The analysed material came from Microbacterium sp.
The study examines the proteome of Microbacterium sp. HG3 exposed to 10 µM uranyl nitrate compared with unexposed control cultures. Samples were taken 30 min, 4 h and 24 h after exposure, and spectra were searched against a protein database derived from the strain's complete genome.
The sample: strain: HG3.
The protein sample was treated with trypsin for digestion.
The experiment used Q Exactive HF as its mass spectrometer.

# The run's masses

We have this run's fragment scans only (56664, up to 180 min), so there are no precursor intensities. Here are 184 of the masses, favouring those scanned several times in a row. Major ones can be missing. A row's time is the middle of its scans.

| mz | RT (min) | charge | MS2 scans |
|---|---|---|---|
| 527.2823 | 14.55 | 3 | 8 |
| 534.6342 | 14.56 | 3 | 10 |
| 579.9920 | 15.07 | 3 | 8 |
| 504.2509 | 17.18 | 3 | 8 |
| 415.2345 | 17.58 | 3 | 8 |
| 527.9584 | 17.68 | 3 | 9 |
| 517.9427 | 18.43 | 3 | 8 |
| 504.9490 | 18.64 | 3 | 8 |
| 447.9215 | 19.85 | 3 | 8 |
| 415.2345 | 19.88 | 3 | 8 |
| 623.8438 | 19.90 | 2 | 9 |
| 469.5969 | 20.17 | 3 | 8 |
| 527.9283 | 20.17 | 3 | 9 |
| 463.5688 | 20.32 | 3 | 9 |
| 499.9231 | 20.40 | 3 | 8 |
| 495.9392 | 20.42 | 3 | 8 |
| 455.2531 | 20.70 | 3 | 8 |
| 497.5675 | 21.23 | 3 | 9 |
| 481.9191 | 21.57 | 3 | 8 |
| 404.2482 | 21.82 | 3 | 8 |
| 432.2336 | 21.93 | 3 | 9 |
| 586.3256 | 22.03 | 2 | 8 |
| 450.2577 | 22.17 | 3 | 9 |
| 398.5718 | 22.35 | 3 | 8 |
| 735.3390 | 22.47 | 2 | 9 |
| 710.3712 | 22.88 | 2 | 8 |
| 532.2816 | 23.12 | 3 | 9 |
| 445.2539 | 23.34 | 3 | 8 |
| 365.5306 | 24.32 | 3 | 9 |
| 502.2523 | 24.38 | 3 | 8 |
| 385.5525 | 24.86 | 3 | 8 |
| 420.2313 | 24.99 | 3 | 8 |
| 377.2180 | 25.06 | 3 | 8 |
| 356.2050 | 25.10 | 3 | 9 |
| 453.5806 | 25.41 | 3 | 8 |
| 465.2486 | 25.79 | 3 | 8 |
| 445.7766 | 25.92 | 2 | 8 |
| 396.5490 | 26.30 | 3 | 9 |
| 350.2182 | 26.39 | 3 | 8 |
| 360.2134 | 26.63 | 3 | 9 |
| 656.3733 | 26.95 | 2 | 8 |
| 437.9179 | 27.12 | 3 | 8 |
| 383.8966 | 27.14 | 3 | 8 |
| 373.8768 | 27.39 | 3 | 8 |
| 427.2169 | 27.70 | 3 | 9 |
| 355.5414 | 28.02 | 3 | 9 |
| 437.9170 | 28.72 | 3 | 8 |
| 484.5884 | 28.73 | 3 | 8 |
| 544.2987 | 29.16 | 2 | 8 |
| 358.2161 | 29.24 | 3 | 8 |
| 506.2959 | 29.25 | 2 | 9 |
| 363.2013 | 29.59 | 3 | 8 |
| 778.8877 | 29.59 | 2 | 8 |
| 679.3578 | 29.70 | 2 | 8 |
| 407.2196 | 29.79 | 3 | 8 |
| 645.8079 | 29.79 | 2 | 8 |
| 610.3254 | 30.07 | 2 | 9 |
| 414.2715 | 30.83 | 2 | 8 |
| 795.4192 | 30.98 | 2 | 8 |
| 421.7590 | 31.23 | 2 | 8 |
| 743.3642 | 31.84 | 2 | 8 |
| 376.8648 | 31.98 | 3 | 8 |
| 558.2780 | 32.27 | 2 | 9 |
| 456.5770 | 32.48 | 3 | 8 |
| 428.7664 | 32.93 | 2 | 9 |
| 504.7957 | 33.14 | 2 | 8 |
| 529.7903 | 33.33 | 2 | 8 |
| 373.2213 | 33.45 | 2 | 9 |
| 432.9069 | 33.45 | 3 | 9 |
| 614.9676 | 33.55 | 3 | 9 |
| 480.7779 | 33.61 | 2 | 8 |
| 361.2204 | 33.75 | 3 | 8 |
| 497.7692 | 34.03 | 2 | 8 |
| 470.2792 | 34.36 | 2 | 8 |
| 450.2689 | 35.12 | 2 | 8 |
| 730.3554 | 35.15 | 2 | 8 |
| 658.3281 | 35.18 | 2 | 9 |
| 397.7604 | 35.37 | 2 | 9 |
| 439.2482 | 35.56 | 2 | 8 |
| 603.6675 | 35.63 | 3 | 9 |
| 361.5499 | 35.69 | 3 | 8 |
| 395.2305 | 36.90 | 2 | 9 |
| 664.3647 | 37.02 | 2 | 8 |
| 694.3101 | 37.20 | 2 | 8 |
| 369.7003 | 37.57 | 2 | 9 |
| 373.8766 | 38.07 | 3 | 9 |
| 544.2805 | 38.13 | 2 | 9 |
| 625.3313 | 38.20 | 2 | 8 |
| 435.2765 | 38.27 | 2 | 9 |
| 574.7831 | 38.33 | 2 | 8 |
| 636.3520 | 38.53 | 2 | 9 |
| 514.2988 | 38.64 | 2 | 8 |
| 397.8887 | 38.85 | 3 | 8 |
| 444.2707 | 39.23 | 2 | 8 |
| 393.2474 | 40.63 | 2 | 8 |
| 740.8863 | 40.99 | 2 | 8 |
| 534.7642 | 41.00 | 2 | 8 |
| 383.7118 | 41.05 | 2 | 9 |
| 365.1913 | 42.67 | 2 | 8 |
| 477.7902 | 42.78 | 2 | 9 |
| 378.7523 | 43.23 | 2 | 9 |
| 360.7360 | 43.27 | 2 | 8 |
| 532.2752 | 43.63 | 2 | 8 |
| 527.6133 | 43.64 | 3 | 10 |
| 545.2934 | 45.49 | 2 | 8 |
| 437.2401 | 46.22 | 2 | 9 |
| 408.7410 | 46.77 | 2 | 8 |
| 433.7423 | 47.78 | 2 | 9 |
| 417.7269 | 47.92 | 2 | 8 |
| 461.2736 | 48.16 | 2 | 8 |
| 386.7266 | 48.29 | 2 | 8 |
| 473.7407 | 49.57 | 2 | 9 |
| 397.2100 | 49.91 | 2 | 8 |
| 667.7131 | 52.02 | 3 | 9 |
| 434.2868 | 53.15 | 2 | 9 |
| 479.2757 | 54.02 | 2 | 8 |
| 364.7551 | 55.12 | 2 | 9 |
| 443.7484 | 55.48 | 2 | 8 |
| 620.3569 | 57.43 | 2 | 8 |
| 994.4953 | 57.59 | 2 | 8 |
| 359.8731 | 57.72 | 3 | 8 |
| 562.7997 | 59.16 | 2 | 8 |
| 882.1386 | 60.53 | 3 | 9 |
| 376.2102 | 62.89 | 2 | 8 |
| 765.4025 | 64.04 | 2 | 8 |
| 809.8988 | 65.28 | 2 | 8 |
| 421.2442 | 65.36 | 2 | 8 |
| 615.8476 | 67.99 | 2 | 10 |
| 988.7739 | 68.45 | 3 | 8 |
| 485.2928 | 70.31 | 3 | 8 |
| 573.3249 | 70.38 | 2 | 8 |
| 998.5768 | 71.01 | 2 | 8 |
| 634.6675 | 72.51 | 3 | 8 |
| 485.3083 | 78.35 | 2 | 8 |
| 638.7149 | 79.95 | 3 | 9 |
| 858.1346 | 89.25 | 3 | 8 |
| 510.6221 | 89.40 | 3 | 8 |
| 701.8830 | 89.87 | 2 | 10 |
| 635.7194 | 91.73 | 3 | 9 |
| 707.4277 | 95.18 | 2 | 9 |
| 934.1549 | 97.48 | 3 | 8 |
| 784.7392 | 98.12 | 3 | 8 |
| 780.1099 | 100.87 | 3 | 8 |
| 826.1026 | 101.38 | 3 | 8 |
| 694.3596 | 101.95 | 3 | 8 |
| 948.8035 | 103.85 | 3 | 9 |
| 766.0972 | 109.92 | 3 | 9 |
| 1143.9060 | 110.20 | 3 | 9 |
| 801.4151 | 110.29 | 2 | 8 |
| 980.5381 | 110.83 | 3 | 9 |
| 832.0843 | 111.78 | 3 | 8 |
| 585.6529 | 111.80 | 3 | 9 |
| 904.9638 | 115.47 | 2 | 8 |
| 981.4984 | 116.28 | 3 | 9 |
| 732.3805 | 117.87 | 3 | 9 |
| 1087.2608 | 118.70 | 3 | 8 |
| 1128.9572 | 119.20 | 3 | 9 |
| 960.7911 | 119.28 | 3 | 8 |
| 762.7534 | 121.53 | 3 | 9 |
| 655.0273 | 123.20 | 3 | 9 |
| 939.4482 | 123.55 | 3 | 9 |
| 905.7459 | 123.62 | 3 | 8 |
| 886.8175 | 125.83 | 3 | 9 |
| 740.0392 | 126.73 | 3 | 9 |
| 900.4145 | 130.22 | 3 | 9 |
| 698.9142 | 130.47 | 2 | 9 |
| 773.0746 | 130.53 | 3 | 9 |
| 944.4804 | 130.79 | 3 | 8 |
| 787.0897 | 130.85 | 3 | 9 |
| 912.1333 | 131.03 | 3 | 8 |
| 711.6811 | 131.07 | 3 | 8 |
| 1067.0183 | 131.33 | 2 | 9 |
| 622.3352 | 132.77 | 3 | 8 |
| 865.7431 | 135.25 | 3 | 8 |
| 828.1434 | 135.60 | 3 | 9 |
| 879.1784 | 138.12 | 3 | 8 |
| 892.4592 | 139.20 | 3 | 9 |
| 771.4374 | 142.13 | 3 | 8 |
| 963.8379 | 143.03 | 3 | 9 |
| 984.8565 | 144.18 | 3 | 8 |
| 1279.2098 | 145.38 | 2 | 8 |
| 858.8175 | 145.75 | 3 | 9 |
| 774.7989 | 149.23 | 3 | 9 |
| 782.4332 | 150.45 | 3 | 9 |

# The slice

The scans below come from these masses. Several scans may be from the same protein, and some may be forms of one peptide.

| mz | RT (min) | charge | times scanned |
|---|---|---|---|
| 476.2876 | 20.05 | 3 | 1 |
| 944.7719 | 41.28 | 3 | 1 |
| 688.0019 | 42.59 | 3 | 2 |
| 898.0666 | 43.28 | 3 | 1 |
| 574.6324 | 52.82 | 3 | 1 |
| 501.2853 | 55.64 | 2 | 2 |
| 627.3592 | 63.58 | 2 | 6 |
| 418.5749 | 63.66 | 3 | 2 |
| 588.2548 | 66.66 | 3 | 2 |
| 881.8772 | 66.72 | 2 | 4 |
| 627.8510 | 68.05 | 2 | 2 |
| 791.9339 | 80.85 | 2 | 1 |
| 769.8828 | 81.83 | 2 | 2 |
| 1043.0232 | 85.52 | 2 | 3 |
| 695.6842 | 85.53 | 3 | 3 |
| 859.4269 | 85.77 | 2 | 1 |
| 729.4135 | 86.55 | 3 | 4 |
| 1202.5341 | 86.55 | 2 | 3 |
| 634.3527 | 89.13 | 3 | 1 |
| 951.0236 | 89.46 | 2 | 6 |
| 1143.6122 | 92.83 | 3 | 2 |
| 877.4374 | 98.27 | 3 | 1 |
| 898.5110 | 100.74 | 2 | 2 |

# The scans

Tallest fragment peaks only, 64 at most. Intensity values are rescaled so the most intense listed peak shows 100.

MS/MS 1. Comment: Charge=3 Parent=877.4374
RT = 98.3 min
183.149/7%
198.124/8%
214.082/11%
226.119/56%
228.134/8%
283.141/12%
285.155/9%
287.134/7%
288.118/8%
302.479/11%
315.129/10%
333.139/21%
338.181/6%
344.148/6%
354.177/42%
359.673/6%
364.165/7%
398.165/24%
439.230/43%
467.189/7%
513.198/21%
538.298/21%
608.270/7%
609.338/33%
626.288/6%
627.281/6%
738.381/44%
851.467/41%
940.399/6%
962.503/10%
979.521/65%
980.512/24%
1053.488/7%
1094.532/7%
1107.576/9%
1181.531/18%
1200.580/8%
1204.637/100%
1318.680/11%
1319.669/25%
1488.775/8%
Ranking:
#1 SSGTPGQDDLLAGLNPQQLEAVTYR (0.99)
Interpreted peaks: 1204.637 [y10] | 979.521 [y8] | 226.119 [int PQ] | 738.381 [y6] | 439.230 [y3] | 354.177 [int PQQ] | 851.467 [y7] | 609.338 [y5] | 398.165 [int PGQD] | 538.298 [y4] | 513.198 [int PGQDD] | 333.139 [b4] | 1181.531 [b13-H2O] | 283.141 [int PGQ] | 1318.680 [y11] | 214.082 [b3-H2O] | 962.503 [y8-NH3] | 315.129 [b4-H2O] | 1107.576 [y9] | 285.155 [int GLN] | 1488.775 [y13] | 198.124 [int PQ-CO] | 228.134 [int LN] | 1053.488 [b11-H2O] | 940.399 [b10-H2O] | 344.148 [int DDL] | 338.181 [y2]

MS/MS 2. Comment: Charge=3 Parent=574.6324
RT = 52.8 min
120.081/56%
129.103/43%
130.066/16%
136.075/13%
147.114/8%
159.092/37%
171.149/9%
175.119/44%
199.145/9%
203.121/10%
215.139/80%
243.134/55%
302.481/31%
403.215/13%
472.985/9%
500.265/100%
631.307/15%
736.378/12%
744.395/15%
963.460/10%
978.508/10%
Ranking:
#1 LEVLRDHDLMPPMR (0.90)
Interpreted peaks: 500.265 [y4] | 215.139 [a2] | 243.134 [b2] | 175.119 [y1] | 744.395 [y6] | 631.307 [y5] | 403.215 [y3] | 978.508 [b8]

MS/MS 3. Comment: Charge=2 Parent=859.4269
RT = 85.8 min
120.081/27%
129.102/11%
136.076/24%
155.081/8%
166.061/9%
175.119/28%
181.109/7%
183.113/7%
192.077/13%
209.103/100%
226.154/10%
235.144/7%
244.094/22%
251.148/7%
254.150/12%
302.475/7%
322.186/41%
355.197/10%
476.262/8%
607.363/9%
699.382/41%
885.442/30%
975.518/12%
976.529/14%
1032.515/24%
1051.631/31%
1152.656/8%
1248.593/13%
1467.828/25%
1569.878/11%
Ranking:
#1 GADLLDTFGEPGGAELR (0.90)
Interpreted peaks: 699.382 [y7] | 885.442 [y9] | 175.119 [y1] | 120.081 [immonium F] | 1032.515 [y10] | 244.094 [b3] | 1248.593 [y12]

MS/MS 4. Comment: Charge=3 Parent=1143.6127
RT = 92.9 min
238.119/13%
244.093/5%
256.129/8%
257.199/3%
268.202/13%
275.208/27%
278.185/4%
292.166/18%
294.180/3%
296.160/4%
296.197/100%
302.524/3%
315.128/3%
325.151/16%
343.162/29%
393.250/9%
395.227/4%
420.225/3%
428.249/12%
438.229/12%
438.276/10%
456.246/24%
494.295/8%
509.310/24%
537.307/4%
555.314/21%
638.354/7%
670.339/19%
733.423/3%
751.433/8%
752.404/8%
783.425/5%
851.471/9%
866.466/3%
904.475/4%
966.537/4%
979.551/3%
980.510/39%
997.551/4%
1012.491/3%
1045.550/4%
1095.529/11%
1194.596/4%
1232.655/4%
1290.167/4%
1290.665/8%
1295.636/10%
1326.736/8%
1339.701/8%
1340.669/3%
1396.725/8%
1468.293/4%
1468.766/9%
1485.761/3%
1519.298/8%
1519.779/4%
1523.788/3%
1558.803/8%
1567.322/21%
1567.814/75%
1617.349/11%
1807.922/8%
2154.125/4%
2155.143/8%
Ranking:
#1 VPVPTGSIVDLTLITDRENLTVDEVNEAYKK (0.99)
Protein: Type I glyceraldehyde-3-phosphate dehydrogenase (gap, A0ACD4B9X8, Microbacterium maritypicum)
Interpreted peaks: 296.197 [b3] | 1567.814 [y28 2+ 13C] | 980.510 [y8] | 343.162 [int EVN] | 275.208 [y2] | 509.310 [y4] | 456.246 [int PTGSI] | 555.314 [int PTGSIV] | 1567.322 [y28 2+] | 292.166 [int YK] | 325.151 [int EVN-H2O] | 238.119 [int PTG-H2O] | 268.202 [a3] | 428.249 [int NLTV] | 1095.529 [y9] | 438.276 [y3] | 1295.636 [y11] | 851.471 [y7] | 393.250 [b4] | 1339.701 [y23 2+] | 1807.922 [y15] | 752.404 [y6] | 256.129 [int PTG] | 1558.803 [y28-NH3 2+] | 494.295 [b5] | 1290.665 [y22 2+ 13C] | 751.433 [b8] | 638.354 [b7] | 244.093 [int EN] | 904.475 [y15 2+] | 1194.596 [y10] | 1468.293 [y26 2+] | 395.227 [int PVPT] | 1290.167 [y22 2+] | 278.185 [b3-H2O] | 1232.655 [y21 2+] | 257.199 [y2-H2O] | 315.128 [int NEA] | 733.423 [b8-H2O] | 294.180 [int PVP] | 1012.491 [y17 2+]

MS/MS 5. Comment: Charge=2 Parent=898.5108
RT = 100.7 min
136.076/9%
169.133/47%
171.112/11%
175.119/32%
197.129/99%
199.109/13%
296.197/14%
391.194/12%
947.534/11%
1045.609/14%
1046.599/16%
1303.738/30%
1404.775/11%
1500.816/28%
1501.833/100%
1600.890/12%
Ranking:
#1 VPVPTGSIVDLTLITDR (0.90)
Protein: Type I glyceraldehyde-3-phosphate dehydrogenase (gap, A0ACD4B9X8, Microbacterium maritypicum)
Interpreted peaks: 197.129 [b2] | 169.133 [a2] | 175.119 [y1] | 1500.816 [y14] | 296.197 [b3] | 199.109 [int PT] | 391.194 [y3] | 171.112 [int PT-CO]

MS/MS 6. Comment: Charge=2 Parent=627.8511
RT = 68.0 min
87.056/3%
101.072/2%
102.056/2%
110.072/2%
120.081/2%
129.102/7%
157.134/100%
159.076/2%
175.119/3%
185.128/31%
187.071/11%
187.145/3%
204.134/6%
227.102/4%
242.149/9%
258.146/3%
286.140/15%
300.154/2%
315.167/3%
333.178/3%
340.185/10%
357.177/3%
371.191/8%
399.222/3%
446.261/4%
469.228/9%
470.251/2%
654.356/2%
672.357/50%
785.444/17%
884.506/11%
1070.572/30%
Ranking:
#1 AIGEVLPELQ[+0.9840]GK (0.99)
Protein: Type I glyceraldehyde-3-phosphate dehydrogenase (gap, A0ACD4B9X8, Microbacterium maritypicum)
Interpreted peaks: 157.134 [a2] | 672.357 [y6] | 185.128 [b2] | 1070.572 [y10] | 785.444 [y7] | 286.140 [int GEV] | 884.506 [y8] | 187.071 [int GE] | 340.185 [int LPE] | 469.228 [int PELQ[+0.9840]] | 242.149 [b3] | 371.191 [b4] | 129.102 [y1-H2O] | 204.134 [y2] | 227.102 [int PE] | 446.261 [y4] | 333.178 [y3] | 399.222 [int IGEV] | 315.167 [y3-H2O] | 102.056 [immonium E] | 300.154 [int IGE] | 159.076 [int GE-CO]

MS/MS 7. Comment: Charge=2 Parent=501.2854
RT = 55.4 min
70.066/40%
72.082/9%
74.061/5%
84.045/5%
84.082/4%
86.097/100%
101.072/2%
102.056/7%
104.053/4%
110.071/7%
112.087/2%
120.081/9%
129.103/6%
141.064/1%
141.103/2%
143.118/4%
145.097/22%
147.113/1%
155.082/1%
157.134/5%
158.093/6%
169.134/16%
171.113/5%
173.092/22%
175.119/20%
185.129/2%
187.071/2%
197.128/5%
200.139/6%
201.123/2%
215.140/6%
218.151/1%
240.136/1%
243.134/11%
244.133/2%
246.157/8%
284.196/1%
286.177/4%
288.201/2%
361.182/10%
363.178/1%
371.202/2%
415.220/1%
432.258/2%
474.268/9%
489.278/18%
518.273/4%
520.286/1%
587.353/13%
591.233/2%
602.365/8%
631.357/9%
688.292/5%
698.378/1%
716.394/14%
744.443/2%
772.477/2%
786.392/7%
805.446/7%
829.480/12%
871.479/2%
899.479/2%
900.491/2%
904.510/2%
Ranking:
#1 TALEILGER (0.99)
Interpreted peaks: 86.097 [immonium L/I] | 173.092 [b2] | 145.097 [a2] | 175.119 [y1] | 716.394 [y6] | 587.353 [y5] | 829.480 [y7] | 243.134 [int LE] | 361.182 [y3] | 474.268 [y4] | 102.056 [immonium E] | 158.093 [y1-NH3] | 215.140 [int LE-CO] | 171.113 [int LG] | 84.045 [immonium E-H2O] | 74.061 [a1] | 157.134 [int AL-CO] | 286.177 [b3] | 143.118 [int LG-CO] | 185.129 [int AL] | 112.087 [immonium R-NH3] | 187.071 [int GE] | 415.220 [b4] | 698.378 [y6-H2O] | 284.196 [int ILG] | 155.082 [b2-H2O]
Probably mixed in: LRAQMEGLLGSGLR (3+), giving 288.201 [y2] | 432.258 [y4] | 489.278 [y5] | 602.365 [y6] | 786.392 [b7] | 899.479 [b8]

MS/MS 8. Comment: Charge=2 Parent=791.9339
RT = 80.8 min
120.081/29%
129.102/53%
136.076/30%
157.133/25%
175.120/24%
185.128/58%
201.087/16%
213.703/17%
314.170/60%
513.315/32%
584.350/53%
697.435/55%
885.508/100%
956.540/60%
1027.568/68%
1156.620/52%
Ranking:
#1 IAELEAAGMLAPAGIR (0.99)
Interpreted peaks: 885.508 [y9] | 1027.568 [y11] | 956.540 [y10] | 314.170 [b3] | 185.128 [b2] | 697.435 [y7] | 584.350 [y6] | 1156.620 [y12] | 513.315 [y5] | 157.133 [a2] | 175.120 [y1] | 201.087 [int AE]

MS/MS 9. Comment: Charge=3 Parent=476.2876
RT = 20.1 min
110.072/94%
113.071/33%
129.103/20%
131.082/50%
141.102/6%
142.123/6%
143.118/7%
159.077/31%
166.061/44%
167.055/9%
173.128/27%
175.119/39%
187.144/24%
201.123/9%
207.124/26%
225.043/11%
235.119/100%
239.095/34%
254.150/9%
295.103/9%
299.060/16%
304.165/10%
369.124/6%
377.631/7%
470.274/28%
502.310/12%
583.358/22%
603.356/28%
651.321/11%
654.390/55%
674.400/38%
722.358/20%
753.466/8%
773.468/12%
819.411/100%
Ranking:
#1 RALELAVATAQKR (0.99)
Interpreted peaks: 654.390 [b6] | 175.119 [y1] | 674.400 [y6] | 603.356 [y5] | 470.274 [b4] | 583.358 [b5] | 773.468 [y7] | 502.310 [y4] | 753.466 [b7]

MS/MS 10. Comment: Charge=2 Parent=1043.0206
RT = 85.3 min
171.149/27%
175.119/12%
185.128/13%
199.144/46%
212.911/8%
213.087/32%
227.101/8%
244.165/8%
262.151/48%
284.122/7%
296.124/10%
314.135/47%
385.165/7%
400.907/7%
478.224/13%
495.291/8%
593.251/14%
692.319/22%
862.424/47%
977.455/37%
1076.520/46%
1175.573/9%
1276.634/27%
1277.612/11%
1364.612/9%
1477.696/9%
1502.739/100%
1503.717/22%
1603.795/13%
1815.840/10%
Ranking:
#1 VVAPDTPETVVDGLVDTDSR (0.99)
Interpreted peaks: 1502.739 [y14] | 262.151 [y2] | 314.135 [int PDT] | 862.424 [y8] | 1076.520 [y10] | 199.144 [b2] | 977.455 [y9] | 213.087 [int PD] | 171.149 [a2] | 1276.634 [y12] | 692.319 [y6] | 593.251 [y5] | 478.224 [y4] | 1603.795 [y15] | 175.119 [y1] | 1815.840 [y17] | 296.124 [int PDT-H2O] | 1175.573 [y11] | 227.101 [int PE] | 284.122 [int APD]

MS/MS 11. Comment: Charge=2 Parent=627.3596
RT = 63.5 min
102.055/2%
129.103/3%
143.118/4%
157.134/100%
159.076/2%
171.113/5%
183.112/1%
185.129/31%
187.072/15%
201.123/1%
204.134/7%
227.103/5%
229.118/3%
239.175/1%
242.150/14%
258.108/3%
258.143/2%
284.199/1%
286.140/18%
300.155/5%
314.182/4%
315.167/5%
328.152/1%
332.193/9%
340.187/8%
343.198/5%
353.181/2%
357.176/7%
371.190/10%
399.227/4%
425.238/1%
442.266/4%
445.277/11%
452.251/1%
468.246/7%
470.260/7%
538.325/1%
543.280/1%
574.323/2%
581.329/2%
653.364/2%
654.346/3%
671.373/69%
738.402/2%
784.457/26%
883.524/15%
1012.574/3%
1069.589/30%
Compared with scan 6, the neutral mass is about 0.98 Da lighter. Shared peaks include scan 6's b2, b3, b4 and y2. Shifted by that mass: scan 6's y3 to 332.193, y4 to 445.277, y6 to 671.373, y7 to 784.457, y8 to 883.524.
Ranking:
#1 AIGEVLPELQGK (0.99)
Protein: Type I glyceraldehyde-3-phosphate dehydrogenase (gap, A0ACD4B9X8, Microbacterium maritypicum)
Interpreted peaks: 157.134 [a2] | 671.373 [y6] | 185.129 [b2] | 1069.589 [y10] | 784.457 [y7] | 286.140 [int GEV] | 883.524 [y8] | 187.072 [int GE] | 242.150 [b3] | 445.277 [y4] | 371.190 [b4] | 332.193 [y3] | 340.187 [int LPE] | 204.134 [y2] | 470.260 [b5] | 468.246 [int PELQ] | 227.103 [int PE] | 343.198 [a4] | 171.113 [int IG] | 300.155 [int IGE] | 315.167 [y3-NH3] | 442.266 [y8 2+] | 399.227 [int IGEV] | 143.118 [int IG-CO] | 314.182 [y3-H2O] | 229.118 [int EV] | 654.346 [y6-NH3] | 1012.574 [y9] | 129.103 [y1-H2O] | 353.181 [b4-H2O] | 653.364 [y6-H2O] | 574.323 [y5] | 159.076 [int GE-CO] | 102.055 [immonium E] | 452.251 [b5-H2O] | 201.123 [int EV-CO]

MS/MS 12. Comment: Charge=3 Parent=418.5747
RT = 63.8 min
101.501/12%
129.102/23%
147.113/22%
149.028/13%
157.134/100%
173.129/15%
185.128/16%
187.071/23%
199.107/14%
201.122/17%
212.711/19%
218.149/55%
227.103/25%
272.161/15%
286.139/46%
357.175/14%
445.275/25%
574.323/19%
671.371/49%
The same neutral mass as scan 11, at another charge and at about the same time. Shared peaks include scan 11's b2, y4, y5 and y6.
Ranking:
#1 AIGEVLPELQGK (0.90)
Protein: Type I glyceraldehyde-3-phosphate dehydrogenase (gap, A0ACD4B9X8, Microbacterium maritypicum)
Interpreted peaks: 157.134 [a2] | 671.371 [y6] | 286.139 [int GEV] | 227.103 [int PE] | 445.275 [y4] | 187.071 [int GE] | 129.102 [y1-H2O] | 147.113 [y1] | 574.323 [y5] | 185.128 [b2] | 199.107 [int PE-CO]

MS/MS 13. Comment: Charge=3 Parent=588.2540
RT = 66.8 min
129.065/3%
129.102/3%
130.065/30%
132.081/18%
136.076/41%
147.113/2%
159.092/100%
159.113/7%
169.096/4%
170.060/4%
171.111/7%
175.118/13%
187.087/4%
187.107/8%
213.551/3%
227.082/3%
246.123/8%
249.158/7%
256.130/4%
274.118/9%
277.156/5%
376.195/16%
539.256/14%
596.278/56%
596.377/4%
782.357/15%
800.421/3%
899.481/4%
Ranking:
#1 VSSWYDNEWGYSNR (0.90)
Protein: Type I glyceraldehyde-3-phosphate dehydrogenase (gap, A0ACD4B9X8, Microbacterium maritypicum)
Interpreted peaks: 159.092 [immonium W] | 596.278 [y5] | 136.076 [immonium Y] | 376.195 [y3] | 782.357 [y6] | 539.256 [y4] | 175.118 [y1] | 274.118 [int SW] | 187.107 [b2] | 246.123 [int SW-CO] | 159.113 [a2] | 256.130 [b3-H2O] | 169.096 [b2-H2O]

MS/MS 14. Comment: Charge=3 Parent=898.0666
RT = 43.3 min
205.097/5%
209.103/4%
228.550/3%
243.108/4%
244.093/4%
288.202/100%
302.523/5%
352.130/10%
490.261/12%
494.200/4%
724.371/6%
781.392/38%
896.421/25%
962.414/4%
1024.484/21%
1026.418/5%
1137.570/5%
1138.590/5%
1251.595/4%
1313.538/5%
Ranking:
#1 GFM[+15.9949]MTAHAYTADQNLQDGPHSDLR (0.80)
#2 GFMM[+15.9949]TAHAYTADQNLQDGPHSDLR (0.20)
Too few site-determining ions to place the modification firmly.
Protein: Type I glyceraldehyde-3-phosphate dehydrogenase (gap, A0ACD4B9X8, Microbacterium maritypicum)
Interpreted peaks under the best match: 288.202 [y2] | 781.392 [y7] | 896.421 [y8] | 1024.484 [y9] | 490.261 [y4] | 352.130 [b3] | 724.371 [y6] | 1026.418 [b9] | 1137.570 [y10] | 205.097 [b2] | 1313.538 [b12] | 244.093 [int DQ] | 962.414 [b9-CH4SO] | 243.108 [int QN] | 1251.595 [y11] | 209.103 [int AH]

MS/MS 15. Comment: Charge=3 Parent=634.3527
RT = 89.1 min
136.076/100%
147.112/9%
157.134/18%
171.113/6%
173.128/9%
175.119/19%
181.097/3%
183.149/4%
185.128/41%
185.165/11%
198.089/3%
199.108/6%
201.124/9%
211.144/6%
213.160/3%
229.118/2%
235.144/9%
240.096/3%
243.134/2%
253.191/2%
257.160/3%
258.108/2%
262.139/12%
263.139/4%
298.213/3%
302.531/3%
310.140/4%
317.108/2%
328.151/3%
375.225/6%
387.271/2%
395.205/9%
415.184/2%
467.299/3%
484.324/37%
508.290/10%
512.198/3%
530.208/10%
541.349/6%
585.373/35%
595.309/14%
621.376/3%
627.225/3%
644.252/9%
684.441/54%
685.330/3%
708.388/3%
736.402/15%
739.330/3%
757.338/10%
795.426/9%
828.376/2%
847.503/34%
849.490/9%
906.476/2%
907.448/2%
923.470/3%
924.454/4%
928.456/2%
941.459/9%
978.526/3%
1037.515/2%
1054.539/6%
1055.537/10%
Ranking:
#1 LALPTESDNLYVTPLVR (0.99)
Interpreted peaks: 136.076 [immonium Y] | 684.441 [y6] | 185.128 [b2] | 484.324 [y4] | 585.373 [y5] | 847.503 [y7] | 175.119 [y1] | 157.134 [a2] | 185.165 [int LV-CO] | 530.208 [int PTESD] | 235.144 [int YV-CO] | 201.124 [int VT] | 644.252 [int PTESDN] | 941.459 [b9] | 173.128 [int VT-CO] | 1054.539 [b10] | 199.108 [int PT] | 211.144 [int LP] | 171.113 [int PT-CO] | 263.139 [int YV] | 183.149 [int LP-CO] | 310.140 [int PTE-H2O] | 181.097 [int PT-H2O] | 213.160 [int LV] | 328.151 [int PTE] | 257.160 [y2-NH3] | 467.299 [y4-NH3] | 298.213 [b3] | 317.108 [int SDN] | 415.184 [int PTES] | 1037.515 [b10-NH3] | 387.271 [y3]

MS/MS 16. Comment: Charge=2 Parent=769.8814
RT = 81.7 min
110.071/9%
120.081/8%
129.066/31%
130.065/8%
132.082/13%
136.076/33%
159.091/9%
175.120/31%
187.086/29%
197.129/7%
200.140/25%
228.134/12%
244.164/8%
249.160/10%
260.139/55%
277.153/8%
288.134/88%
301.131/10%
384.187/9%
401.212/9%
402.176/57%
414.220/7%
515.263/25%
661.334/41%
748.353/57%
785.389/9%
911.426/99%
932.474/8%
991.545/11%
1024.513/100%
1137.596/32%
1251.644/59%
Ranking:
#1 TWNILYSPYPER (0.90)
Interpreted peaks: 1024.513 [y8] | 911.426 [y7] | 288.134 [b2] | 1251.644 [y10] | 748.353 [y6] | 402.176 [b3] | 260.139 [a2] | 661.334 [y5] | 136.076 [immonium Y] | 1137.596 [y9] | 175.120 [y1] | 515.263 [b4] | 200.140 [int NI-CO] | 228.134 [int NI] | 301.131 [int WN] | 249.160 [int LY-CO] | 401.212 [y3] | 159.091 [immonium W] | 384.187 [y3-NH3] | 277.153 [int LY]

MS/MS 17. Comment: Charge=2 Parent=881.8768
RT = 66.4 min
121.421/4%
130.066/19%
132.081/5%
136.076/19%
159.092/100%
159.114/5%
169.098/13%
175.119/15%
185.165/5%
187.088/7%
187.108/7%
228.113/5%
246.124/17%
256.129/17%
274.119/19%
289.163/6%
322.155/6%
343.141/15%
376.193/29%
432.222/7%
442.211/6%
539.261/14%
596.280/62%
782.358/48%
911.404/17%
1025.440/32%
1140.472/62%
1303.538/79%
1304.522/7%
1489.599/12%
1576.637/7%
Same neutral mass as scan 13, in a different charge state and at about the same time. Recurring here: that scan's b2, y1, y3, y4, y5 and y6.
Ranking:
#1 VSSWYDNEWGYSNR (0.99)
Protein: Type I glyceraldehyde-3-phosphate dehydrogenase (gap, A0ACD4B9X8, Microbacterium maritypicum)
Interpreted peaks: 159.092 [immonium W] | 1303.538 [y10] | 596.280 [y5] | 1140.472 [y9] | 782.358 [y6] | 1025.440 [y8] | 376.193 [y3] | 274.119 [int SW] | 136.076 [immonium Y] | 256.129 [b3-H2O] | 246.124 [int SW-CO] | 911.404 [y7] | 175.119 [y1] | 539.261 [y4] | 169.098 [b2-H2O] | 1489.599 [y11] | 187.108 [b2] | 1576.637 [y12] | 289.163 [y2] | 442.211 [b4-H2O] | 159.114 [a2]

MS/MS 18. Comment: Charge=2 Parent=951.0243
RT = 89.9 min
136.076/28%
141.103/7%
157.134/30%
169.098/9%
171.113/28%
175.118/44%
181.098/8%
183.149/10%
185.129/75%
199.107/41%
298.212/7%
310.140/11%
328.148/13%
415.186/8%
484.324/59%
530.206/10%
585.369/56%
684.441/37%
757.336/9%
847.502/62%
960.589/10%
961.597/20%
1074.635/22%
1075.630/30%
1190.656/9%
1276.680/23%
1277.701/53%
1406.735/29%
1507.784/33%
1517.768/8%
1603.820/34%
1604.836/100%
The same neutral mass as scan 15, in a different charge state. The peaks in common include scan 15's b2, b3, y1, y4, y5, y6 and y7.
Ranking:
#1 LALPTESDNLYVTPLVR (0.99)
Interpreted peaks: 185.129 [b2] | 847.502 [y7] | 484.324 [y4] | 585.369 [y5] | 175.118 [y1] | 199.107 [int PT] | 684.441 [y6] | 1603.820 [y14] | 157.134 [a2] | 171.113 [int PT-CO] | 136.076 [immonium Y] | 1276.680 [y11] | 1074.635 [y9] | 328.148 [int PTE] | 310.140 [int PTE-H2O] | 530.206 [int PTESD] | 960.589 [y8] | 181.098 [int PT-H2O] | 298.212 [b3]

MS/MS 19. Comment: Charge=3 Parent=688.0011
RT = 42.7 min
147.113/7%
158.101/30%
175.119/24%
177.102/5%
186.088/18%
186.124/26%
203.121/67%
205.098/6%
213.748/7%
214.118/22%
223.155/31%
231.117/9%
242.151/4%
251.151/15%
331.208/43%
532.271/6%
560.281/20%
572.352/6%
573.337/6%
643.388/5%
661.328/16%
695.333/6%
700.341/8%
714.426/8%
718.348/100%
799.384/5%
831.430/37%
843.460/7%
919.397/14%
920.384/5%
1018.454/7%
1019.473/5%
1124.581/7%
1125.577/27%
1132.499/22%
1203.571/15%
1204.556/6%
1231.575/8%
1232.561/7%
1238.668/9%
Ranking:
#1 FGEGDRQEVNVIGTGGDVGR (0.99)
Interpreted peaks: 718.348 [y8] | 331.208 [y3] | 831.430 [y9] | 186.124 [int VN-CO] | 175.119 [y1] | 214.118 [int VN] | 1132.499 [b10] | 560.281 [y6] | 661.328 [y7] | 1203.571 [a11] | 919.397 [b8] | 1231.575 [b11] | 700.341 [y8-H2O] | 1018.454 [b9] | 205.098 [b2] | 177.102 [a2]

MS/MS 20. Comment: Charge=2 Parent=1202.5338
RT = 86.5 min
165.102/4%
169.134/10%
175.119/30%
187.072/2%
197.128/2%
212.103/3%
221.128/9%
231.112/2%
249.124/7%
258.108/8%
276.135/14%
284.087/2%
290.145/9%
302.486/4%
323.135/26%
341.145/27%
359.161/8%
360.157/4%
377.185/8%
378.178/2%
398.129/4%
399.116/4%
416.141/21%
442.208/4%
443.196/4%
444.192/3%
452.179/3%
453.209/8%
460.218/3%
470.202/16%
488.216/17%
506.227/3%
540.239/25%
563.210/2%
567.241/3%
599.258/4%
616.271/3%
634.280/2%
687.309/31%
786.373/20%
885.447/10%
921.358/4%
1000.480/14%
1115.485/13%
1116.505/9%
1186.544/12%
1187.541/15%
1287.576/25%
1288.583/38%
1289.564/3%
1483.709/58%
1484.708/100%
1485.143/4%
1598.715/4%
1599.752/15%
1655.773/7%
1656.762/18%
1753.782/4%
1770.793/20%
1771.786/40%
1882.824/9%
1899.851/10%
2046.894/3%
Ranking: unknown

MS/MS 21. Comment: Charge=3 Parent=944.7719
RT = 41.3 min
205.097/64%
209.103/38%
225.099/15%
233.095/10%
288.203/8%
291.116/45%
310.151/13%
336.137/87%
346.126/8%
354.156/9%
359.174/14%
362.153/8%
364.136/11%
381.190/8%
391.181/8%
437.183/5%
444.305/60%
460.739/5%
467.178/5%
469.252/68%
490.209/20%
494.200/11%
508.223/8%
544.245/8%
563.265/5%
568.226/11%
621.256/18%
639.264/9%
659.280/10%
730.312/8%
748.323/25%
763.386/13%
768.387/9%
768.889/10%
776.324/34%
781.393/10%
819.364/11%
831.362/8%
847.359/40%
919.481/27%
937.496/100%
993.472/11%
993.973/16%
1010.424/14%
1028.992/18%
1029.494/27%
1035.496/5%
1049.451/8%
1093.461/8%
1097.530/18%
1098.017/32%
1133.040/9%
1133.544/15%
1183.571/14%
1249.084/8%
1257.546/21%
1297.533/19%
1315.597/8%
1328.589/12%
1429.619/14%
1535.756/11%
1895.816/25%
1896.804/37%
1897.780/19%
Ranking:
#1 GFMMTAHAYTADQNLQDGPHSDLRR (0.90)
Protein: Type I glyceraldehyde-3-phosphate dehydrogenase (gap, A0ACD4B9X8, Microbacterium maritypicum)
Interpreted peaks: 937.496 [y8] | 336.137 [b3] | 469.252 [y8 2+] | 205.097 [b2] | 444.305 [y3] | 847.359 [b8] | 209.103 [int AH] | 1896.804 [b17 13C] | 776.324 [b7] | 1029.494 [y18 2+ 13C] | 919.481 [y8-H2O] | 748.323 [a7] | 1895.816 [b17] | 1297.533 [b12] | 1097.530 [y19 2+] | 1028.992 [y18 2+] | 621.256 [b6-H2O] | 993.973 [y17 2+ 13C] | 225.099 [int HS] | 1133.544 [y20 2+ 13C] | 1010.424 [b9] | 1183.571 [y21 2+] | 310.151 [int TAH] | 1535.756 [y13] | 819.364 [a8] | 364.136 [int MMT] | 568.226 [b5] | 993.472 [y17 2+] | 768.889 [y13 2+ 13C] | 233.095 [int MT] | 768.387 [y13 2+] | 1133.040 [y20 2+] | 639.264 [b6] | 1093.461 [b10-H2O] | 346.126 [int MMT-H2O] | 1249.084 [y22 2+] | 381.190 [int TAHA] | 467.178 [b4] | 1035.496 [y9-NH3] | 460.739 [y8-NH3 2+]

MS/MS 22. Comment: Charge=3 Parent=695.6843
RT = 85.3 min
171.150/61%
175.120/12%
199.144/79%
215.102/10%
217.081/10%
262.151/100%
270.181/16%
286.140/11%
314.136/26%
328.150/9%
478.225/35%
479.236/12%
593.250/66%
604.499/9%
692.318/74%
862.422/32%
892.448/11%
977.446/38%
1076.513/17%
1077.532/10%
Same neutral mass as scan 10, in a different charge state and at about the same time. Recurring here: scan 10's y1, y2, y4, y5, y6, y8, y9 and y10.
Ranking:
#1 VVAPDTPETVVDGLVDTDSR (0.99)
Interpreted peaks: 262.151 [y2] | 199.144 [b2] | 692.318 [y6] | 593.250 [y5] | 171.150 [a2] | 977.446 [y9] | 478.225 [y4] | 862.422 [y8] | 314.136 [int PDT] | 1076.513 [y10] | 270.181 [b3] | 175.120 [y1] | 892.448 [b9-H2O] | 286.140 [int DGL] | 217.081 [int DT] | 215.102 [int VD] | 328.150 [int TPE]

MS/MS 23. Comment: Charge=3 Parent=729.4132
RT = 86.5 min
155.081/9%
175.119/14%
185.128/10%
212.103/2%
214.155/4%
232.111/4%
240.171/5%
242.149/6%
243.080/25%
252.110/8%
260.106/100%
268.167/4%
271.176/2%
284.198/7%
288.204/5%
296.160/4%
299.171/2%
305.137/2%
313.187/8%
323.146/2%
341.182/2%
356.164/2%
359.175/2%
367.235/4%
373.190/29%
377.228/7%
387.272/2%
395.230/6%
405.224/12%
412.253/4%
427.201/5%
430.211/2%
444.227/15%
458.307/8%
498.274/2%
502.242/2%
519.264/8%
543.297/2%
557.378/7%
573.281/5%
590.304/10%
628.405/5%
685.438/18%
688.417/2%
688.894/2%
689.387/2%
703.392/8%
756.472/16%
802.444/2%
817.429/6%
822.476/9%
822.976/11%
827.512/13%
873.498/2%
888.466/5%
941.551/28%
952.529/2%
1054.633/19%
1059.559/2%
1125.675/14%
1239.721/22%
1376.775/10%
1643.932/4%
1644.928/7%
Ranking:
#1 MQLAVPGIHNAINAAGAVAVLR (0.99)
Interpreted peaks: 260.106 [b2] | 373.190 [b3] | 941.551 [y10] | 243.080 [b2-NH3] | 1239.721 [y13] | 1054.633 [y11] | 685.438 [y7] | 756.472 [y8] | 444.227 [b4] | 1125.675 [y12] | 175.119 [y1] | 827.512 [y9] | 405.224 [int PGIH] | 822.976 [y17 2+ 13C] | 1376.775 [y14] | 590.304 [int PGIHNA] | 185.128 [int LA] | 822.476 [y17 2+] | 155.081 [int PG] | 252.110 [int HN] | 313.187 [int QLA] | 458.307 [y4] | 519.264 [int PGIHN] | 557.378 [y5] | 1644.928 [y17 13C] | 284.198 [int LAV] | 242.149 [int QL] | 628.405 [y6] | 288.204 [y2] | 427.201 [b4-NH3] | 268.167 [int AVP] | 367.235 [int VPGI] | 1643.932 [y17] | 214.155 [int QL-CO] | 232.111 [a2] | 412.253 [int QLAV] | 356.164 [b3-NH3] | 271.176 [y2-NH3] | 299.171 [int NAI] | 387.272 [y3] | 323.146 [int HNA] | 543.297 [b5] | 688.894 [y14 2+]

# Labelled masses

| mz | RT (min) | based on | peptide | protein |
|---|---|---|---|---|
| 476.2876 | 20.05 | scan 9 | RALELAVATAQKR | - |
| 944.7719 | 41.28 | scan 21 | GFMMTAHAYTADQNLQDGPHSDLRR | gap |
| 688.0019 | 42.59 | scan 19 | FGEGDRQEVNVIGTGGDVGR | - |
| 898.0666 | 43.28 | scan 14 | GFM[+15.9949]MTAHAYTADQNLQDGPHSDLR (site uncertain) | gap |
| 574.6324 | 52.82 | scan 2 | LEVLRDHDLMPPMR | - |
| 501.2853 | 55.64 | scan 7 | TALEILGER | - |
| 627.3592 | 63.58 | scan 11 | AIGEVLPELQGK | gap |
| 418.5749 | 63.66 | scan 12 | AIGEVLPELQGK | gap |
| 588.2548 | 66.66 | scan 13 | VSSWYDNEWGYSNR | gap |
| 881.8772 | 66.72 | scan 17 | VSSWYDNEWGYSNR | gap |
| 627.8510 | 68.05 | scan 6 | AIGEVLPELQ[+0.9840]GK | gap |
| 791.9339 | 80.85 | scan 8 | IAELEAAGMLAPAGIR | - |
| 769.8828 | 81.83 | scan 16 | TWNILYSPYPER | - |
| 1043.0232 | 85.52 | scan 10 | VVAPDTPETVVDGLVDTDSR | - |
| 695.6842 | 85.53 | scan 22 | VVAPDTPETVVDGLVDTDSR | - |
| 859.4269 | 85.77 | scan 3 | GADLLDTFGEPGGAELR | - |
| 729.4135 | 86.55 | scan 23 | MQLAVPGIHNAINAAGAVAVLR | - |
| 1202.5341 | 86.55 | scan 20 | unassigned | - |
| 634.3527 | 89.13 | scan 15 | LALPTESDNLYVTPLVR | - |
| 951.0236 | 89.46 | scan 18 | LALPTESDNLYVTPLVR | - |
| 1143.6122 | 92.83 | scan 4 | VPVPTGSIVDLTLITDRENLTVDEVNEAYKK | gap |
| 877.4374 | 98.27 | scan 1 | SSGTPGQDDLLAGLNPQQLEAVTYR | - |
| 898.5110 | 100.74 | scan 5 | VPVPTGSIVDLTLITDR | gap |

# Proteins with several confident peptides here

- Scans 4, 5, 6, 11, 12, 13, 14, 17 and 21: 6 peptides of Type I glyceraldehyde-3-phosphate dehydrogenase (gap, A0ACD4B9X8, Microbacterium maritypicum). These scans cover residues 174-198, 216-227, 235-265 and 311-324 of its 336 residues.